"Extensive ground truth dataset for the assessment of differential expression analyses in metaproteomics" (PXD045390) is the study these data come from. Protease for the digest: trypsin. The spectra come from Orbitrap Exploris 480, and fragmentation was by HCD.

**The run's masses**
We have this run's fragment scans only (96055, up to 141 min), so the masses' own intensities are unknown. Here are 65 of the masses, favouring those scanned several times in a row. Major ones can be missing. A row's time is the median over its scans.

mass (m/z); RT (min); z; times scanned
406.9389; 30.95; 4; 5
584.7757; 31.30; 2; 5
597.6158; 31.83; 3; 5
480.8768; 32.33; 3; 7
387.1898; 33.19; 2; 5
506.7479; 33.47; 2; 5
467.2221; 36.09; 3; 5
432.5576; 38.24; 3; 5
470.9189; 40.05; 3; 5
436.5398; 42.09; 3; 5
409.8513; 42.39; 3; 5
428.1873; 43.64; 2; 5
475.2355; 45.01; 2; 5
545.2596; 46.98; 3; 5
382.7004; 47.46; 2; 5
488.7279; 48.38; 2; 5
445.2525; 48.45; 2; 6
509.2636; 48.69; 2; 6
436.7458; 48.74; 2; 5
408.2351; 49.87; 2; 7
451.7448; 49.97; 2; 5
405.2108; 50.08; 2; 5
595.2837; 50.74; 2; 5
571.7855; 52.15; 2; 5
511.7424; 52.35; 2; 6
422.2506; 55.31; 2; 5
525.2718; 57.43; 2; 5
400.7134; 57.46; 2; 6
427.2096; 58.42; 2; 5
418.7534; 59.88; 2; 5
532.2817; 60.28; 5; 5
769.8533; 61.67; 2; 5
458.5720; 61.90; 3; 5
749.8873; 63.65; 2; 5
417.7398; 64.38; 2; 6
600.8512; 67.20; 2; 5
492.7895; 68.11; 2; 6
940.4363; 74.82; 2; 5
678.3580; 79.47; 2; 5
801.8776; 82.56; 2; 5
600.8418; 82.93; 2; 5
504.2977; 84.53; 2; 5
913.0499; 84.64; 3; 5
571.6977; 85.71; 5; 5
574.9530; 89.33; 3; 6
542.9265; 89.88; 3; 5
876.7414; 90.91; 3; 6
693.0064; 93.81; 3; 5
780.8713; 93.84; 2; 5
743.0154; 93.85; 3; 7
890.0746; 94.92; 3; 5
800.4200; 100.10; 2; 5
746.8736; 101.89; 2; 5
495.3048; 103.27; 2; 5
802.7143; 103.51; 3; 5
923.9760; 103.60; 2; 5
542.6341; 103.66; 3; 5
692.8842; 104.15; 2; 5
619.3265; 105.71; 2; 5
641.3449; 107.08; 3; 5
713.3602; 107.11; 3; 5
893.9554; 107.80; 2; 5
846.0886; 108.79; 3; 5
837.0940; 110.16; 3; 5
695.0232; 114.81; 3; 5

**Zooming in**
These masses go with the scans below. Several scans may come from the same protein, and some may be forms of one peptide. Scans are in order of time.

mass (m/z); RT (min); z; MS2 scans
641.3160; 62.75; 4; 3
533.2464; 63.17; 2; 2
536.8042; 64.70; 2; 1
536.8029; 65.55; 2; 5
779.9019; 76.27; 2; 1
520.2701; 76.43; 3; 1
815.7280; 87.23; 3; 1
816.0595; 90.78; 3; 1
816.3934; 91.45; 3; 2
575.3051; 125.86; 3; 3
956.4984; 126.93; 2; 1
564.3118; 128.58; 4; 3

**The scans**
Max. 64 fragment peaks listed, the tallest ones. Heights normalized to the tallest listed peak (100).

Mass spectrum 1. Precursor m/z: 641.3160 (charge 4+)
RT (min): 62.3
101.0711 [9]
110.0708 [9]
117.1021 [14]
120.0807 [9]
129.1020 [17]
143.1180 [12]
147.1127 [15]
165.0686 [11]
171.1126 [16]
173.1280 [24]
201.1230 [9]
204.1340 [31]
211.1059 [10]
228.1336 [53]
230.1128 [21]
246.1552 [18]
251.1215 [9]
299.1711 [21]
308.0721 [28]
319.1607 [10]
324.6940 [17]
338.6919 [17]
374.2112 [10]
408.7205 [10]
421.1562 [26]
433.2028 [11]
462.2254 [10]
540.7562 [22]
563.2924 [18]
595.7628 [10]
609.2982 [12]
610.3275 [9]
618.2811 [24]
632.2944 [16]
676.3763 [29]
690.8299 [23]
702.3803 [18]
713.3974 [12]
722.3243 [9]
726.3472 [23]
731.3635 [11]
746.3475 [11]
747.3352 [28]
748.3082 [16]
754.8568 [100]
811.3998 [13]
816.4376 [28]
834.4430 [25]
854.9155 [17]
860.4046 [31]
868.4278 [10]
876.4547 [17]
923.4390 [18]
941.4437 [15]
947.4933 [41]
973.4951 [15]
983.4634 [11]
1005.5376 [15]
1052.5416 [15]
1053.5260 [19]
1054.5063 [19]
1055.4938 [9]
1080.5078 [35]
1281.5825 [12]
Peptide candidates: unidentified

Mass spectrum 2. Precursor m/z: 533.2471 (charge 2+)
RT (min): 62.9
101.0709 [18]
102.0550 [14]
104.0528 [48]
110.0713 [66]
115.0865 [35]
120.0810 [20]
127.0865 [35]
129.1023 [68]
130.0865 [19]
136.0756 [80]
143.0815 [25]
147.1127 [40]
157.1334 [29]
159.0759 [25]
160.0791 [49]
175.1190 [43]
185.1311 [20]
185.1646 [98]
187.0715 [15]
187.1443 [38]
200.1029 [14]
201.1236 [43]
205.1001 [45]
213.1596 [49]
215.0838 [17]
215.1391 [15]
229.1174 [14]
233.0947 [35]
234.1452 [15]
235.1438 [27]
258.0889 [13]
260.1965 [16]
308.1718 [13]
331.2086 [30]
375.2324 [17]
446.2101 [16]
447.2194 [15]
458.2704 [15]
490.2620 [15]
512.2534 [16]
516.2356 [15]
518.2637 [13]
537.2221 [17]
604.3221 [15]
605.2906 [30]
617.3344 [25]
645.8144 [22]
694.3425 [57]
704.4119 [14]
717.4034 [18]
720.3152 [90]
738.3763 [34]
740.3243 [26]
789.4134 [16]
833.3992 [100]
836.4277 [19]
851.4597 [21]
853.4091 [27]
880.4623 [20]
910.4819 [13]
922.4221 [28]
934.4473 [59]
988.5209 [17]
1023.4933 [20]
Peptide candidates:
#1 MTIDDDLSR	0.99
Interpreted peaks:
101.0709 [18] [unknown]
102.0550 [14] [unknown]
104.0528 [48] [imm. M]
110.0713 [66] [unknown]
115.0865 [35] [unknown]
120.0810 [20] [unknown]
127.0865 [35] [unknown]
129.1023 [68] [unknown]
130.0865 [19] [unknown]
136.0756 [80] [unknown]
143.0815 [25] [unknown]
147.1127 [40] [unknown]
157.1334 [29] [unknown]
159.0759 [25] [unknown]
160.0791 [49] [unknown]
175.1190 [43] [y(1)]
185.1311 [20] [unknown]
185.1646 [98] [unknown]
187.0715 [15] [unknown]
187.1443 [38] [unknown]
200.1029 [14] [unknown]
201.1236 [43] [unknown]
205.1001 [45] [a(2)]
213.1596 [49] [unknown]
215.0838 [17] [b(2)-H2O]
215.1391 [15] [unknown]
229.1174 [14] [unknown]
233.0947 [35] [b(2)]
234.1452 [15] [unknown]
235.1438 [27] [unknown]
258.0889 [13] [unknown]
260.1965 [16] [unknown]
308.1718 [13] [unknown]
331.2086 [30] [unknown]
375.2324 [17] [y(3)]
446.2101 [16] [unknown]
447.2194 [15] [unknown]
458.2704 [15] [unknown]
490.2620 [15] [y(4)]
512.2534 [16] [unknown]
516.2356 [15] [unknown]
518.2637 [13] [unknown]
537.2221 [17] [unknown]
604.3221 [15] [unknown]
605.2906 [30] [y(5)]
617.3344 [25] [unknown]
645.8144 [22] [unknown]
694.3425 [57] [unknown]
704.4119 [14] [unknown]
717.4034 [18] [unknown]
720.3152 [90] [y(6)]
738.3763 [34] [unknown]
740.3243 [26] [unknown]
789.4134 [16] [unknown]
833.3992 [100] [y(7)]
836.4277 [19] [unknown]
851.4597 [21] [unknown]
853.4091 [27] [unknown]
880.4623 [20] [unknown]
910.4819 [13] [unknown]
922.4221 [28] [unknown]
934.4473 [59] [y(8)]
988.5209 [17] [unknown]
1023.4933 [20] [unknown]

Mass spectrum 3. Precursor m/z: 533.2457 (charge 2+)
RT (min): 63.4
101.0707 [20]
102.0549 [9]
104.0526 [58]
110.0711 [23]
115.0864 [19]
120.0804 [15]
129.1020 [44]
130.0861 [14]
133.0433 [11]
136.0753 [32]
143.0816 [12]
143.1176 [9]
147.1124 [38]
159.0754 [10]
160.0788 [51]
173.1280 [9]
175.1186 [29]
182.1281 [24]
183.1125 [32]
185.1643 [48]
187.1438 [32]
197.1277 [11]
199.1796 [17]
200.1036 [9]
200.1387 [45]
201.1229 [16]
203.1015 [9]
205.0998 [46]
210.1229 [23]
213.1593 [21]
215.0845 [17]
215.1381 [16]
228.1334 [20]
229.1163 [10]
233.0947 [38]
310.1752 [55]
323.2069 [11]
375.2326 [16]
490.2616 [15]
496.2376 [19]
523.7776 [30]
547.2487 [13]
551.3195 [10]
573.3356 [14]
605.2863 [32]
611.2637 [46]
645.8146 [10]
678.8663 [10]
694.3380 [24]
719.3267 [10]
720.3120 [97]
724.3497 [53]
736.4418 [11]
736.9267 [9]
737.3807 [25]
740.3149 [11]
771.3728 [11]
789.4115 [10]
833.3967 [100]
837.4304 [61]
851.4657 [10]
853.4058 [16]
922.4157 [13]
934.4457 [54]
The same precursor as scan 2 and at about the same time. Recurring here: scan 2's b(2), y(1), y(3), y(4), y(5), y(6), y(7) and y(8).
Peptide candidates:
#1 MTIDDDLSR	0.99
Interpreted peaks:
101.0707 [20] [unknown]
102.0549 [9] [unknown]
104.0526 [58] [imm. M]
110.0711 [23] [unknown]
115.0864 [19] [unknown]
120.0804 [15] [unknown]
129.1020 [44] [unknown]
130.0861 [14] [unknown]
133.0433 [11] [unknown]
136.0753 [32] [unknown]
143.0816 [12] [unknown]
143.1176 [9] [unknown]
147.1124 [38] [unknown]
159.0754 [10] [unknown]
160.0788 [51] [unknown]
173.1280 [9] [unknown]
175.1186 [29] [y(1)]
182.1281 [24] [unknown]
183.1125 [32] [unknown]
185.1643 [48] [unknown]
187.1438 [32] [unknown]
197.1277 [11] [unknown]
199.1796 [17] [unknown]
200.1036 [9] [unknown]
200.1387 [45] [unknown]
201.1229 [16] [unknown]
203.1015 [9] [unknown]
205.0998 [46] [a(2)]
210.1229 [23] [unknown]
213.1593 [21] [unknown]
215.0845 [17] [b(2)-H2O]
215.1381 [16] [unknown]
228.1334 [20] [unknown]
229.1163 [10] [unknown]
233.0947 [38] [b(2)]
310.1752 [55] [unknown]
323.2069 [11] [unknown]
375.2326 [16] [y(3)]
490.2616 [15] [y(4)]
496.2376 [19] [unknown]
523.7776 [30] [unknown]
547.2487 [13] [unknown]
551.3195 [10] [unknown]
573.3356 [14] [unknown]
605.2863 [32] [y(5)]
611.2637 [46] [unknown]
645.8146 [10] [unknown]
678.8663 [10] [unknown]
694.3380 [24] [unknown]
719.3267 [10] [unknown]
720.3120 [97] [y(6)]
724.3497 [53] [unknown]
736.4418 [11] [unknown]
736.9267 [9] [unknown]
737.3807 [25] [unknown]
740.3149 [11] [unknown]
771.3728 [11] [unknown]
789.4115 [10] [unknown]
833.3967 [100] [y(7)]
837.4304 [61] [unknown]
851.4657 [10] [unknown]
853.4058 [16] [unknown]
922.4157 [13] [unknown]
934.4457 [54] [y(8)]

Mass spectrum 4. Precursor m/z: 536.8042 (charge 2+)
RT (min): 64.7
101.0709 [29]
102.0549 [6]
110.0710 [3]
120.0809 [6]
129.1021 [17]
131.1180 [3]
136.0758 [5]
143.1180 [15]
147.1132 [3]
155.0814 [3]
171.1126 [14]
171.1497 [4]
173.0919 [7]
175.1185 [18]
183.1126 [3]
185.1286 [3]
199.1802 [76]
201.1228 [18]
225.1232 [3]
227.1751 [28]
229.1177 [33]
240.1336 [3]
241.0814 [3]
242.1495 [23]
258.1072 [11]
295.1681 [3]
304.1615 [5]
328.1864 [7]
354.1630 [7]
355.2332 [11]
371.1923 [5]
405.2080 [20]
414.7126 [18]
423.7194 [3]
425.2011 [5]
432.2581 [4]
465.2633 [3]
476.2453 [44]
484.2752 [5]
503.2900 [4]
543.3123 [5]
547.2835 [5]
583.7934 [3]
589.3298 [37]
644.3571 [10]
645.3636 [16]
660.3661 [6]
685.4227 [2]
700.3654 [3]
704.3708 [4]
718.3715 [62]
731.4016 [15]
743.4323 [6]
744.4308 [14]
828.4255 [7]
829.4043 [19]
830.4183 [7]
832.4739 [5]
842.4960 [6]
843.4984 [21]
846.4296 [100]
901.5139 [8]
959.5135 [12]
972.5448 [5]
Peptide candidates:
#1 LLQELATER	0.99
Interpreted peaks:
101.0709 [29] [imm. Q]
102.0549 [6] [imm. E]
110.0710 [3] [unknown]
120.0809 [6] [unknown]
129.1021 [17] [unknown]
131.1180 [3] [unknown]
136.0758 [5] [unknown]
143.1180 [15] [unknown]
147.1132 [3] [unknown]
155.0814 [3] [internal-AT-H2O]
171.1126 [14] [unknown]
171.1497 [4] [unknown]
173.0919 [7] [internal-AT]
175.1185 [18] [y(1)]
183.1126 [3] [unknown]
185.1286 [3] [internal-LA]
199.1802 [76] [a(2)]
201.1228 [18] [unknown]
225.1232 [3] [unknown]
227.1751 [28] [b(2)]
229.1177 [33] [unknown]
240.1336 [3] [unknown]
241.0814 [3] [unknown]
242.1495 [23] [internal-LQ]
258.1072 [11] [internal-QE]
295.1681 [3] [y(5)^2]
304.1615 [5] [y(2)]
328.1864 [7] [unknown]
354.1630 [7] [unknown]
355.2332 [11] [b(3)]
371.1923 [5] [internal-LQE]
405.2080 [20] [y(3)]
414.7126 [18] [y(7)-H2O^2]
423.7194 [3] [y(7)^2]
425.2011 [5] [unknown]
432.2581 [4] [unknown]
465.2633 [3] [unknown]
476.2453 [44] [y(4)]
484.2752 [5] [b(4)]
503.2900 [4] [unknown]
543.3123 [5] [unknown]
547.2835 [5] [unknown]
583.7934 [3] [unknown]
589.3298 [37] [y(5)]
644.3571 [10] [unknown]
645.3636 [16] [unknown]
660.3661 [6] [unknown]
685.4227 [2] [unknown]
700.3654 [3] [y(6)-H2O]
704.3708 [4] [unknown]
718.3715 [62] [y(6)]
731.4016 [15] [unknown]
743.4323 [6] [unknown]
744.4308 [14] [unknown]
828.4255 [7] [y(7)-H2O]
829.4043 [19] [y(7)-NH3]
830.4183 [7] [unknown]
832.4739 [5] [unknown]
842.4960 [6] [unknown]
843.4984 [21] [unknown]
846.4296 [100] [y(7)]
901.5139 [8] [unknown]
959.5135 [12] [y(8)]
972.5448 [5] [unknown]
Another precursor seems to contribute: VEVVTGPLEK, charge 2, m/z 535.81; its peaks: 147.1132 y(1); 229.1177 b(2); 328.1864 b(3); 543.3123 y(5); 644.3571 y(6); 743.4323 y(7); 842.4960 y(8)

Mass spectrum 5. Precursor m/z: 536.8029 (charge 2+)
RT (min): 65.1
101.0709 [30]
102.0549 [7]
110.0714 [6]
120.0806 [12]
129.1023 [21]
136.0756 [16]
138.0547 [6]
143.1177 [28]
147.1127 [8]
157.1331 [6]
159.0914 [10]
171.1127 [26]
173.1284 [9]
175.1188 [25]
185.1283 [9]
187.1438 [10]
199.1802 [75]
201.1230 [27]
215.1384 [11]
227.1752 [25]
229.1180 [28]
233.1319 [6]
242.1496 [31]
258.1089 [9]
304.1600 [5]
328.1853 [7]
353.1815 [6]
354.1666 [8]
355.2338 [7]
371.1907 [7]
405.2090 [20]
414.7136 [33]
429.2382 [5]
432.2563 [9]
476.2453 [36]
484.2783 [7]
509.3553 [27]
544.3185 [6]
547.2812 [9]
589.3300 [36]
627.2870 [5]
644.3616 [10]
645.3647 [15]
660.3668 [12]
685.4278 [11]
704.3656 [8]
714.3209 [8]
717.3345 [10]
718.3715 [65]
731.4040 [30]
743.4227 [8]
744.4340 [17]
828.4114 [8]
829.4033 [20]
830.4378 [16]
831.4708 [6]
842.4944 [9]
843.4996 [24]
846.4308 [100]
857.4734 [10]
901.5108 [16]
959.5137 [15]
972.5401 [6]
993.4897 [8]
The same precursor as scan 4 and at about the same time. Shared peaks include that scan's y(1), y(2), y(3), y(4), y(5), y(6), y(7) and y(8).
Peptide candidates:
#1 LLQELATER	0.99
Interpreted peaks:
101.0709 [30] [imm. Q]
102.0549 [7] [imm. E]
110.0714 [6] [unknown]
120.0806 [12] [unknown]
129.1023 [21] [unknown]
136.0756 [16] [unknown]
138.0547 [6] [unknown]
143.1177 [28] [unknown]
147.1127 [8] [unknown]
157.1331 [6] [internal-LA-CO]
159.0914 [10] [unknown]
171.1127 [26] [unknown]
173.1284 [9] [unknown]
175.1188 [25] [y(1)]
185.1283 [9] [internal-LA]
187.1438 [10] [unknown]
199.1802 [75] [a(2)]
201.1230 [27] [unknown]
215.1384 [11] [unknown]
227.1752 [25] [b(2)]
229.1180 [28] [unknown]
233.1319 [6] [unknown]
242.1496 [31] [internal-LQ]
258.1089 [9] [internal-QE]
304.1600 [5] [y(2)]
328.1853 [7] [unknown]
353.1815 [6] [internal-LQE-H2O]
354.1666 [8] [unknown]
355.2338 [7] [b(3)]
371.1907 [7] [internal-LQE]
405.2090 [20] [y(3)]
414.7136 [33] [y(7)-H2O^2]
429.2382 [5] [unknown]
432.2563 [9] [unknown]
476.2453 [36] [y(4)]
484.2783 [7] [b(4)]
509.3553 [27] [unknown]
544.3185 [6] [unknown]
547.2812 [9] [unknown]
589.3300 [36] [y(5)]
627.2870 [5] [unknown]
644.3616 [10] [unknown]
645.3647 [15] [unknown]
660.3668 [12] [unknown]
685.4278 [11] [unknown]
704.3656 [8] [unknown]
714.3209 [8] [unknown]
717.3345 [10] [unknown]
718.3715 [65] [y(6)]
731.4040 [30] [unknown]
743.4227 [8] [unknown]
744.4340 [17] [unknown]
828.4114 [8] [unknown]
829.4033 [20] [y(7)-NH3]
830.4378 [16] [unknown]
831.4708 [6] [unknown]
842.4944 [9] [unknown]
843.4996 [24] [unknown]
846.4308 [100] [y(7)]
857.4734 [10] [unknown]
901.5108 [16] [unknown]
959.5137 [15] [y(8)]
972.5401 [6] [unknown]
993.4897 [8] [unknown]

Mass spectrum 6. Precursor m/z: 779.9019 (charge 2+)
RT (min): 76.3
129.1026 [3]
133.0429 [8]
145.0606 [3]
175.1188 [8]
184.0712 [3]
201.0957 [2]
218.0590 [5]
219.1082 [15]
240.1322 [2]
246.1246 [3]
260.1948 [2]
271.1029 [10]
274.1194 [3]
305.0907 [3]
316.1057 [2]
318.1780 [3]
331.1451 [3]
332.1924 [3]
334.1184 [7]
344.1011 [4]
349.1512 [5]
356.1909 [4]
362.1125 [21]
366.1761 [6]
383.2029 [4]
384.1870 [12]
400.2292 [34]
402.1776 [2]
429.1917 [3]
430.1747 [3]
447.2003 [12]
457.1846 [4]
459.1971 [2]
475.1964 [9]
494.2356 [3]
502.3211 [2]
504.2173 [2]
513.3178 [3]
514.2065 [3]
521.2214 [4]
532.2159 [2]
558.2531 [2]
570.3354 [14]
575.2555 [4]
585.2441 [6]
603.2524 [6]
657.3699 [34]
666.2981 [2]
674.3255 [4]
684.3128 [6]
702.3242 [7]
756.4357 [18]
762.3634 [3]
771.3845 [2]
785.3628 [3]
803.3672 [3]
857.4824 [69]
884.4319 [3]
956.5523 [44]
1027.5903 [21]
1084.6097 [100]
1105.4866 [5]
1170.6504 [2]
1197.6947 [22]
Peptide candidates:
#1 GSGC[Carbamidomethyl]IGAVTVSGLPQR	0.99
Interpreted peaks:
129.1026 [3] [unknown]
133.0429 [8] [imm. C(cam)]
145.0606 [3] [b(2)]
175.1188 [8] [y(1)]
184.0712 [3] [b(3)-H2O]
201.0957 [2] [unknown]
218.0590 [5] [internal-GC[Carbamidomethyl]]
219.1082 [15] [unknown]
240.1322 [2] [unknown]
246.1246 [3] [internal-C[Carbamidomethyl]I-CO]
260.1948 [2] [unknown]
271.1029 [10] [unknown]
274.1194 [3] [internal-C[Carbamidomethyl]I]
305.0907 [3] [internal-SGC[Carbamidomethyl]]
316.1057 [2] [unknown]
318.1780 [3] [unknown]
331.1451 [3] [internal-GC[Carbamidomethyl]I]
332.1924 [3] [unknown]
334.1184 [7] [a(4)]
344.1011 [4] [b(4)-H2O]
349.1512 [5] [unknown]
356.1909 [4] [unknown]
362.1125 [21] [b(4)]
366.1761 [6] [unknown]
383.2029 [4] [y(3)-NH3]
384.1870 [12] [unknown]
400.2292 [34] [y(3)]
402.1776 [2] [internal-C[Carbamidomethyl]IGA]
429.1917 [3] [unknown]
430.1747 [3] [unknown]
447.2003 [12] [a(5)]
457.1846 [4] [b(5)-H2O]
459.1971 [2] [unknown]
475.1964 [9] [b(5)]
494.2356 [3] [unknown]
502.3211 [2] [unknown]
504.2173 [2] [unknown]
513.3178 [3] [y(4)]
514.2065 [3] [b(6)-H2O]
521.2214 [4] [unknown]
532.2159 [2] [b(6)]
558.2531 [2] [unknown]
570.3354 [14] [y(5)]
575.2555 [4] [unknown]
585.2441 [6] [b(7)-H2O]
603.2524 [6] [b(7)]
657.3699 [34] [y(6)]
666.2981 [2] [unknown]
674.3255 [4] [a(8)]
684.3128 [6] [b(8)-H2O]
702.3242 [7] [b(8)]
756.4357 [18] [y(7)]
762.3634 [3] [unknown]
771.3845 [2] [parent-NH3^2]
785.3628 [3] [b(9)-H2O]
803.3672 [3] [b(9)]
857.4824 [69] [y(8)]
884.4319 [3] [b(10)-H2O]
956.5523 [44] [y(9)]
1027.5903 [21] [y(10)]
1084.6097 [100] [y(11)]
1105.4866 [5] [unknown]
1170.6504 [2] [unknown]
1197.6947 [22] [y(12)]

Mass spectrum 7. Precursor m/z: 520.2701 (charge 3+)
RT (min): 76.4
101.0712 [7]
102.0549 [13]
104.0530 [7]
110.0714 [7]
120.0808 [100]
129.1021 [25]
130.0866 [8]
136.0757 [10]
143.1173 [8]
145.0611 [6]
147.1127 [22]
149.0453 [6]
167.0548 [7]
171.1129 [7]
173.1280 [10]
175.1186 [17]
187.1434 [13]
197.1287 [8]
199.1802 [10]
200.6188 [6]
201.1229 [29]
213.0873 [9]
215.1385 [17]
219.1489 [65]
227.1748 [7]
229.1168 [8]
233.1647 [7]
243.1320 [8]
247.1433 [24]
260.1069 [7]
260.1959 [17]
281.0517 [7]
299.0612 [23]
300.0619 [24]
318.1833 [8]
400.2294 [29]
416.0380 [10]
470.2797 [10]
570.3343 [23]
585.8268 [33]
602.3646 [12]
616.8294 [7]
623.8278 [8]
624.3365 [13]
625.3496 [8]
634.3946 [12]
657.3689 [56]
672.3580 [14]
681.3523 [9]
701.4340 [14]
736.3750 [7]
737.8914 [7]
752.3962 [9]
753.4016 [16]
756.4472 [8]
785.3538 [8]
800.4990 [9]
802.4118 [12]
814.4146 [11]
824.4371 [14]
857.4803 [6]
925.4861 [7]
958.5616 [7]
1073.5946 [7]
Same neutral mass as scan 6, at another charge and at about the same time. Recurring here: that scan's b(2), y(1), y(3), y(5), y(6) and y(8).
Peptide candidates:
#1 GSGC[Carbamidomethyl]IGAVTVSGLPQR	0.90
Interpreted peaks:
101.0712 [7] [imm. Q]
102.0549 [13] [unknown]
104.0530 [7] [unknown]
110.0714 [7] [unknown]
120.0808 [100] [unknown]
129.1021 [25] [unknown]
130.0866 [8] [unknown]
136.0757 [10] [unknown]
143.1173 [8] [unknown]
145.0611 [6] [b(2)]
147.1127 [22] [unknown]
149.0453 [6] [unknown]
167.0548 [7] [unknown]
171.1129 [7] [unknown]
173.1280 [10] [unknown]
175.1186 [17] [y(1)]
187.1434 [13] [unknown]
197.1287 [8] [unknown]
199.1802 [10] [unknown]
200.6188 [6] [y(3)^2]
201.1229 [29] [unknown]
213.0873 [9] [unknown]
215.1385 [17] [unknown]
219.1489 [65] [unknown]
227.1748 [7] [unknown]
229.1168 [8] [unknown]
233.1647 [7] [unknown]
243.1320 [8] [unknown]
247.1433 [24] [unknown]
260.1069 [7] [unknown]
260.1959 [17] [unknown]
281.0517 [7] [unknown]
299.0612 [23] [unknown]
300.0619 [24] [unknown]
318.1833 [8] [unknown]
400.2294 [29] [y(3)]
416.0380 [10] [unknown]
470.2797 [10] [unknown]
570.3343 [23] [y(5)]
585.8268 [33] [unknown]
602.3646 [12] [unknown]
616.8294 [7] [unknown]
623.8278 [8] [unknown]
624.3365 [13] [unknown]
625.3496 [8] [unknown]
634.3946 [12] [unknown]
657.3689 [56] [y(6)]
672.3580 [14] [unknown]
681.3523 [9] [unknown]
701.4340 [14] [unknown]
736.3750 [7] [unknown]
737.8914 [7] [unknown]
752.3962 [9] [unknown]
753.4016 [16] [unknown]
756.4472 [8] [unknown]
785.3538 [8] [b(9)-H2O]
800.4990 [9] [unknown]
802.4118 [12] [unknown]
814.4146 [11] [unknown]
824.4371 [14] [unknown]
857.4803 [6] [y(8)]
925.4861 [7] [unknown]
958.5616 [7] [unknown]
1073.5946 [7] [unknown]
Another precursor seems to contribute: FVAAPDGTVVADLKR, charge 3, m/z 520.29; its peaks: 247.1433 b(2); 318.1833 b(3); 602.3646 y(5); 701.4340 y(6); 800.4990 y(7); 958.5616 y(9); 1073.5946 y(10)

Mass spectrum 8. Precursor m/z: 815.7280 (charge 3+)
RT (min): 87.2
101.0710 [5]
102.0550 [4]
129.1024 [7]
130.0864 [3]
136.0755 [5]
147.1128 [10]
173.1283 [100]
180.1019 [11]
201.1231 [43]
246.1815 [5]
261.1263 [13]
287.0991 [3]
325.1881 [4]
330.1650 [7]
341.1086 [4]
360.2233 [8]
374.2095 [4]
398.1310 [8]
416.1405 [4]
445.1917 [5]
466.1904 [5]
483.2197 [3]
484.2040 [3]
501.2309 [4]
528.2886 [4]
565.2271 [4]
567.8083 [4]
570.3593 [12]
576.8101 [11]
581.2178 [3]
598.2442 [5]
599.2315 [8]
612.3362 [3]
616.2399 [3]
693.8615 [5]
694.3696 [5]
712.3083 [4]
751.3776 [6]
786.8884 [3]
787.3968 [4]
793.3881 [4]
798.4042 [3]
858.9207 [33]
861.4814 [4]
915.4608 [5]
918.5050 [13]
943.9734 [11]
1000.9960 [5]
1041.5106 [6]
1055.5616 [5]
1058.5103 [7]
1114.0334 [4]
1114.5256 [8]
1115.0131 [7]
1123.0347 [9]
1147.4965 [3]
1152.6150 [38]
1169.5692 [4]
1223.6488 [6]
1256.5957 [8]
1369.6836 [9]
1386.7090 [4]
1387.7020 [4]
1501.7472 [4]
Peptide candidates:
#1 TVEDNGLSGADYAPHGGSFPINVK	0.99
Interpreted peaks:
101.0710 [5] [unknown]
102.0550 [4] [imm. E]
129.1024 [7] [y(1)-H2O]
130.0864 [3] [y(1)-NH3]
136.0755 [5] [imm. Y]
147.1128 [10] [y(1)]
173.1283 [100] [a(2)]
180.1019 [11] [unknown]
201.1231 [43] [b(2)]
246.1815 [5] [y(2)]
261.1263 [13] [unknown]
287.0991 [3] [internal-DNG]
325.1881 [4] [internal-PIN]
330.1650 [7] [b(3)]
341.1086 [4] [unknown]
360.2233 [8] [y(3)]
374.2095 [4] [unknown]
398.1310 [8] [unknown]
416.1405 [4] [internal-EDNG]
445.1917 [5] [b(4)]
466.1904 [5] [unknown]
483.2197 [3] [unknown]
484.2040 [3] [unknown]
501.2309 [4] [unknown]
528.2886 [4] [y(10)^2]
565.2271 [4] [unknown]
567.8083 [4] [y(11)-H2O^2]
570.3593 [12] [y(5)]
576.8101 [11] [y(11)^2]
581.2178 [3] [unknown]
598.2442 [5] [b(6)-H2O]
599.2315 [8] [b(6)-NH3]
612.3362 [3] [y(12)^2]
616.2399 [3] [unknown]
693.8615 [5] [y(13)^2]
694.3696 [5] [y(13)^2 M+1]
712.3083 [4] [b(7)-NH3]
751.3776 [6] [y(14)^2]
786.8884 [3] [y(15)^2]
787.3968 [4] [y(15)^2 M+1]
793.3881 [4] [unknown]
798.4042 [3] [unknown]
858.9207 [33] [y(17)^2]
861.4814 [4] [y(8)]
915.4608 [5] [y(18)^2]
918.5050 [13] [y(9)]
943.9734 [11] [y(19)^2]
1000.9960 [5] [y(20)^2]
1041.5106 [6] [unknown]
1055.5616 [5] [y(10)]
1058.5103 [7] [y(21)^2]
1114.0334 [4] [y(22)-H2O^2]
1114.5256 [8] [y(22)-NH3^2]
1115.0131 [7] [unknown]
1123.0347 [9] [y(22)^2]
1147.4965 [3] [unknown]
1152.6150 [38] [y(11)]
1169.5692 [4] [unknown]
1223.6488 [6] [y(12)]
1256.5957 [8] [unknown]
1369.6836 [9] [y(13)-NH3]
1386.7090 [4] [y(13)]
1387.7020 [4] [y(13) M+1]
1501.7472 [4] [y(14)]
Another precursor seems to contribute: IM[Oxidation]LSQSSDSLEYLK, charge 2, m/z 815.41; its peaks: 261.1263 b(2); 374.2095 b(3); 1041.5106 y(9); 1169.5692 y(10); 1256.5957 y(11)

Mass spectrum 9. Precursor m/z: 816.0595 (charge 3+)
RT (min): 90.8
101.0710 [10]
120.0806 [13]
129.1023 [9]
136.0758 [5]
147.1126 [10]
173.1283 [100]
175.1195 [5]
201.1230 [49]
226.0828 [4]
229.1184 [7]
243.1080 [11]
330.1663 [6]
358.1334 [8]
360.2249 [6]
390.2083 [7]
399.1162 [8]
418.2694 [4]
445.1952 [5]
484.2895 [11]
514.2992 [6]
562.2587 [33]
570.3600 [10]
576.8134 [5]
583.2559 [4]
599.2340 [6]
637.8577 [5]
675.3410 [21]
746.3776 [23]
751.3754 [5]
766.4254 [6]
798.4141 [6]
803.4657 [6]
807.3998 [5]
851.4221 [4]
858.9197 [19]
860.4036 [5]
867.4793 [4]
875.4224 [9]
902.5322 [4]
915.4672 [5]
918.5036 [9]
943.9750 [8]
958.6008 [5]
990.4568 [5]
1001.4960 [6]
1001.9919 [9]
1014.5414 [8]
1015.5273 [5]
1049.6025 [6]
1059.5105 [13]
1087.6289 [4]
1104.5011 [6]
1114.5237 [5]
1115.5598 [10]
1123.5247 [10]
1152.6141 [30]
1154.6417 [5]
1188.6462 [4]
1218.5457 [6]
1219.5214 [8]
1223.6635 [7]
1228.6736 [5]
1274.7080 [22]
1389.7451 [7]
Relative to scan 8, this peptide measures about 0.99 Da heavier. Recurring here: that scan's y(9), y(11), y(11)^2, y(12), y(14)^2, y(17)^2, y(18)^2 and y(19)^2. Moved by the same mass, divided by the ion's charge: scan 8's y(20)^2 to 1001.4960, y(22)^2 to 1123.5247.
Peptide candidates:
#1 TVEDN[Deamidated]GLSGADYAPHGGSFPINVK	0.90
#2 TVEDNGLSGADYAPHGGSFPINVK at M+1	0.10
The extra dalton could be deamidation or an isotope peak.
Interpreted peaks (first sequence):
101.0710 [10] [unknown]
120.0806 [13] [imm. F]
129.1023 [9] [y(1)-H2O]
136.0758 [5] [imm. Y]
147.1126 [10] [y(1)]
173.1283 [100] [a(2)]
175.1195 [5] [unknown]
201.1230 [49] [b(2)]
226.0828 [4] [unknown]
229.1184 [7] [internal-VE]
243.1080 [11] [unknown]
330.1663 [6] [b(3)]
358.1334 [8] [unknown]
360.2249 [6] [y(3)]
390.2083 [7] [unknown]
399.1162 [8] [unknown]
418.2694 [4] [unknown]
445.1952 [5] [b(4)]
484.2895 [11] [unknown]
514.2992 [6] [unknown]
562.2587 [33] [unknown]
570.3600 [10] [y(5)]
576.8134 [5] [y(11)^2]
583.2559 [4] [unknown]
599.2340 [6] [b(6)-H2O]
637.8577 [5] [unknown]
675.3410 [21] [unknown]
746.3776 [23] [unknown]
751.3754 [5] [y(14)^2]
766.4254 [6] [unknown]
798.4141 [6] [unknown]
803.4657 [6] [unknown]
807.3998 [5] [unknown]
851.4221 [4] [unknown]
858.9197 [19] [y(17)^2]
860.4036 [5] [unknown]
867.4793 [4] [unknown]
875.4224 [9] [unknown]
902.5322 [4] [unknown]
915.4672 [5] [y(18)^2]
918.5036 [9] [y(9)]
943.9750 [8] [y(19)^2]
958.6008 [5] [unknown]
990.4568 [5] [unknown]
1001.4960 [6] [y(20)^2]
1001.9919 [9] [y(20)^2 M+1]
1014.5414 [8] [unknown]
1015.5273 [5] [unknown]
1049.6025 [6] [unknown]
1059.5105 [13] [unknown]
1087.6289 [4] [unknown]
1104.5011 [6] [unknown]
1114.5237 [5] [y(22)-H2O^2]
1115.5598 [10] [unknown]
1123.5247 [10] [y(22)^2]
1152.6141 [30] [y(11)]
1154.6417 [5] [unknown]
1188.6462 [4] [unknown]
1218.5457 [6] [unknown]
1219.5214 [8] [unknown]
1223.6635 [7] [y(12)]
1228.6736 [5] [unknown]
1274.7080 [22] [unknown]
1389.7451 [7] [unknown]

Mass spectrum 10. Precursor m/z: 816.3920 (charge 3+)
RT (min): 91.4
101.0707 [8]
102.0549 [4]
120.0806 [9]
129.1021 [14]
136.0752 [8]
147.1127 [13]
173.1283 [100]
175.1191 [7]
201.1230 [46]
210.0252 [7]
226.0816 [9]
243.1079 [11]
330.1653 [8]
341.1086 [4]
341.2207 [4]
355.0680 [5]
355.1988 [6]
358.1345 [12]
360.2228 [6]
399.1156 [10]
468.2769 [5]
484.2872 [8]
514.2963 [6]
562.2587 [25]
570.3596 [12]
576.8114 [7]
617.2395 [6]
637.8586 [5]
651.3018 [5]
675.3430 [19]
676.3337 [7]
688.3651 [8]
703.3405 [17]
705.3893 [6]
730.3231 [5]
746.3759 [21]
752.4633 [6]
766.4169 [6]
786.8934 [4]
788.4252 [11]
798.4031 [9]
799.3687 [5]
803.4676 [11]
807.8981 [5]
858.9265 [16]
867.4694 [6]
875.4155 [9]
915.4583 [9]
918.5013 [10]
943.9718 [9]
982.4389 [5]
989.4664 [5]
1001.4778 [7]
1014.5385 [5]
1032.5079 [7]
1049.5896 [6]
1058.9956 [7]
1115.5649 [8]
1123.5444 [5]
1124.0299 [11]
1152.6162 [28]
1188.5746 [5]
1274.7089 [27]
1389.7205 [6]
Peptide candidates:
#1 TVEDN[Deamidated]GLSGADYAPHGGSFPINVK at M+1	0.90
Interpreted peaks:
101.0707 [8] [unknown]
102.0549 [4] [imm. E]
120.0806 [9] [imm. F]
129.1021 [14] [y(1)-H2O]
136.0752 [8] [imm. Y]
147.1127 [13] [y(1)]
173.1283 [100] [a(2)]
175.1191 [7] [unknown]
201.1230 [46] [b(2)]
210.0252 [7] [unknown]
226.0816 [9] [unknown]
243.1079 [11] [unknown]
330.1653 [8] [b(3)]
341.1086 [4] [unknown]
341.2207 [4] [unknown]
355.0680 [5] [unknown]
355.1988 [6] [unknown]
358.1345 [12] [unknown]
360.2228 [6] [y(3)]
399.1156 [10] [unknown]
468.2769 [5] [unknown]
484.2872 [8] [unknown]
514.2963 [6] [unknown]
562.2587 [25] [unknown]
570.3596 [12] [y(5)]
576.8114 [7] [y(11)^2]
617.2395 [6] [b(6)]
637.8586 [5] [unknown]
651.3018 [5] [unknown]
675.3430 [19] [unknown]
676.3337 [7] [unknown]
688.3651 [8] [unknown]
703.3405 [17] [unknown]
705.3893 [6] [unknown]
730.3231 [5] [b(7)]
746.3759 [21] [unknown]
752.4633 [6] [unknown]
766.4169 [6] [unknown]
786.8934 [4] [y(15)^2]
788.4252 [11] [unknown]
798.4031 [9] [unknown]
799.3687 [5] [unknown]
803.4676 [11] [unknown]
807.8981 [5] [unknown]
858.9265 [16] [y(17)^2]
867.4694 [6] [unknown]
875.4155 [9] [unknown]
915.4583 [9] [y(18)^2]
918.5013 [10] [y(9)]
943.9718 [9] [y(19)^2]
982.4389 [5] [unknown]
989.4664 [5] [unknown]
1001.4778 [7] [y(20)^2]
1014.5385 [5] [unknown]
1032.5079 [7] [unknown]
1049.5896 [6] [unknown]
1058.9956 [7] [y(21)^2]
1115.5649 [8] [unknown]
1123.5444 [5] [unknown]
1124.0299 [11] [unknown]
1152.6162 [28] [y(11)]
1188.5746 [5] [unknown]
1274.7089 [27] [unknown]
1389.7205 [6] [unknown]

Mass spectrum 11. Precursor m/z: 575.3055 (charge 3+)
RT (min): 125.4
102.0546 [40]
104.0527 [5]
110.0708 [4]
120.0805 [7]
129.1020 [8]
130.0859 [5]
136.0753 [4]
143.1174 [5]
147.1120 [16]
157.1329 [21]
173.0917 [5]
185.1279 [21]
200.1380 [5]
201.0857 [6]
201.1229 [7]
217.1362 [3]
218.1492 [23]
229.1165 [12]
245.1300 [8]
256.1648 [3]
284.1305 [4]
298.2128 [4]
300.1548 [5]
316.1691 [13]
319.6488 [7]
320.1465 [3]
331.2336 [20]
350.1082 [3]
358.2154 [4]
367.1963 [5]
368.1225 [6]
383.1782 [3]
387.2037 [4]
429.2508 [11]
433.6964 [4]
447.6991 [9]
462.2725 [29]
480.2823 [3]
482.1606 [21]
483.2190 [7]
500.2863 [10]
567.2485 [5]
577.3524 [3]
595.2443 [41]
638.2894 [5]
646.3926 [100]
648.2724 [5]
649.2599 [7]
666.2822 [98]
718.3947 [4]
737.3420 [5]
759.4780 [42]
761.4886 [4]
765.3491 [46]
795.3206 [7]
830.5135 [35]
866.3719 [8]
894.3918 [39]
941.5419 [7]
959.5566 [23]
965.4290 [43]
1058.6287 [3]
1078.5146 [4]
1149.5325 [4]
Peptide candidates:
#1 DDHNLAVEALALMLAK	0.99
Interpreted peaks:
102.0546 [40] [imm. E]
104.0527 [5] [imm. M]
110.0708 [4] [imm. H]
120.0805 [7] [unknown]
129.1020 [8] [y(1)-H2O]
130.0859 [5] [y(1)-NH3]
136.0753 [4] [unknown]
143.1174 [5] [unknown]
147.1120 [16] [y(1)]
157.1329 [21] [internal-LA-CO]
173.0917 [5] [internal-EA-CO]
185.1279 [21] [internal-LA]
200.1380 [5] [y(2)-H2O]
201.0857 [6] [internal-EA]
201.1229 [7] [y(2)-NH3]
217.1362 [3] [internal-LM-CO]
218.1492 [23] [y(2)]
229.1165 [12] [internal-VE]
245.1300 [8] [internal-LM]
256.1648 [3] [internal-ALA]
284.1305 [4] [unknown]
298.2128 [4] [internal-LAL]
300.1548 [5] [internal-AVE]
316.1691 [13] [internal-ALM]
319.6488 [7] [unknown]
320.1465 [3] [unknown]
331.2336 [20] [y(3)]
350.1082 [3] [b(3)-H2O]
358.2154 [4] [internal-LML]
367.1963 [5] [unknown]
368.1225 [6] [b(3)]
383.1782 [3] [b(7)^2]
387.2037 [4] [unknown]
429.2508 [11] [internal-LALM]
433.6964 [4] [unknown]
447.6991 [9] [b(8)^2]
462.2725 [29] [y(4)]
480.2823 [3] [y(9)^2]
482.1606 [21] [b(4)]
483.2190 [7] [b(9)^2]
500.2863 [10] [unknown]
567.2485 [5] [a(5)]
577.3524 [3] [unknown]
595.2443 [41] [b(5)]
638.2894 [5] [a(6)]
646.3926 [100] [y(6)]
648.2724 [5] [b(6)-H2O]
649.2599 [7] [b(6)-NH3]
666.2822 [98] [b(6)]
718.3947 [4] [unknown]
737.3420 [5] [unknown]
759.4780 [42] [y(7)]
761.4886 [4] [unknown]
765.3491 [46] [b(7)]
795.3206 [7] [unknown]
830.5135 [35] [y(8)]
866.3719 [8] [unknown]
894.3918 [39] [b(8)]
941.5419 [7] [y(9)-H2O]
959.5566 [23] [y(9)]
965.4290 [43] [b(9)]
1058.6287 [3] [y(10)]
1078.5146 [4] [b(10)]
1149.5325 [4] [unknown]

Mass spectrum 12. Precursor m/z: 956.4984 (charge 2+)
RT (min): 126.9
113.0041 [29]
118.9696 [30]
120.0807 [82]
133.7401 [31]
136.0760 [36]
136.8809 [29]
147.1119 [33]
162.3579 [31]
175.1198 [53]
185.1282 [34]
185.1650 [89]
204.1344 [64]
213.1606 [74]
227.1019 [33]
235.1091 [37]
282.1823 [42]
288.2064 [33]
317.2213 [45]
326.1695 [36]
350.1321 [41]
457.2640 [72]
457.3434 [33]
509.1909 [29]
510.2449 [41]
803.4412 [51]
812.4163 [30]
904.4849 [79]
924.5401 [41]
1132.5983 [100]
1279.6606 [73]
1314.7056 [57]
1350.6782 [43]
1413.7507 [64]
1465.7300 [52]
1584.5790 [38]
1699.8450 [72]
Peptide candidates:
#1 VLSFDAFDLTTAWQLGK	0.99
Interpreted peaks:
113.0041 [29] [unknown]
118.9696 [30] [unknown]
120.0807 [82] [imm. F]
133.7401 [31] [unknown]
136.0760 [36] [unknown]
136.8809 [29] [unknown]
147.1119 [33] [y(1)]
162.3579 [31] [unknown]
175.1198 [53] [unknown]
185.1282 [34] [unknown]
185.1650 [89] [a(2)]
204.1344 [64] [y(2)]
213.1606 [74] [b(2)]
227.1019 [33] [unknown]
235.1091 [37] [internal-SF]
282.1823 [42] [b(3)-H2O]
288.2064 [33] [unknown]
317.2213 [45] [y(3)]
326.1695 [36] [unknown]
350.1321 [41] [internal-SFD]
457.2640 [72] [unknown]
457.3434 [33] [unknown]
509.1909 [29] [unknown]
510.2449 [41] [unknown]
803.4412 [51] [y(7)]
812.4163 [30] [unknown]
904.4849 [79] [y(8)]
924.5401 [41] [unknown]
1132.5983 [100] [y(10)]
1279.6606 [73] [y(11)]
1314.7056 [57] [unknown]
1350.6782 [43] [y(12)]
1413.7507 [64] [unknown]
1465.7300 [52] [y(13)]
1584.5790 [38] [unknown]
1699.8450 [72] [y(15)]

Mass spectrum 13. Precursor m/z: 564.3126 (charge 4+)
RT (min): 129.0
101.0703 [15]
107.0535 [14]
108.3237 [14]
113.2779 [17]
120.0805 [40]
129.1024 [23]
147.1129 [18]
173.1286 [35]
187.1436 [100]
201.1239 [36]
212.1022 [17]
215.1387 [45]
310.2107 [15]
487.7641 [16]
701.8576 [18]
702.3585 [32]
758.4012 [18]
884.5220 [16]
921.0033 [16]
Peptide candidates: no reliable match

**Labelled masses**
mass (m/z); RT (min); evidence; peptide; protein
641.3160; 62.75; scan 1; unlabelled; -
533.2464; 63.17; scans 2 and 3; MTIDDDLSR; RL3365
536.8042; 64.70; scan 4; LLQELATER; RL3365 (or a close relative)
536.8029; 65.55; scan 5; LLQELATER; RL3365 (or a close relative)
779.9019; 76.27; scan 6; GSGC[Carbamidomethyl]IGAVTVSGLPQR; RL3365
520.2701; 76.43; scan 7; GSGC[Carbamidomethyl]IGAVTVSGLPQR; RL3365
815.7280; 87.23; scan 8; TVEDNGLSGADYAPHGGSFPINVK; RL3365 (or a close relative)
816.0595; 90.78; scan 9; TVEDN[Deamidated]GLSGADYAPHGGSFPINVK; RL3365 (or a close relative)
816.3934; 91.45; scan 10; TVEDN[Deamidated]GLSGADYAPHGGSFPINVK at M+1; RL3365 (or a close relative)
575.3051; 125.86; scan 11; DDHNLAVEALALMLAK; RL3365 (or a close relative)
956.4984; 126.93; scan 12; VLSFDAFDLTTAWQLGK; RL3365
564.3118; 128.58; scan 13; unlabelled; -

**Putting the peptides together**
- Scans 2, 3, 4, 5, 6, 7, 8, 9, 10, 11 and 12: 6 peptides of UPF0303 protein RL3365 (RL3365, Q1MDX5, Rhizobium johnstonii). These scans cover residues 1-9, 16-41 and 99-154 of its 162 residues. 3 of the peptides could also come from a close relative.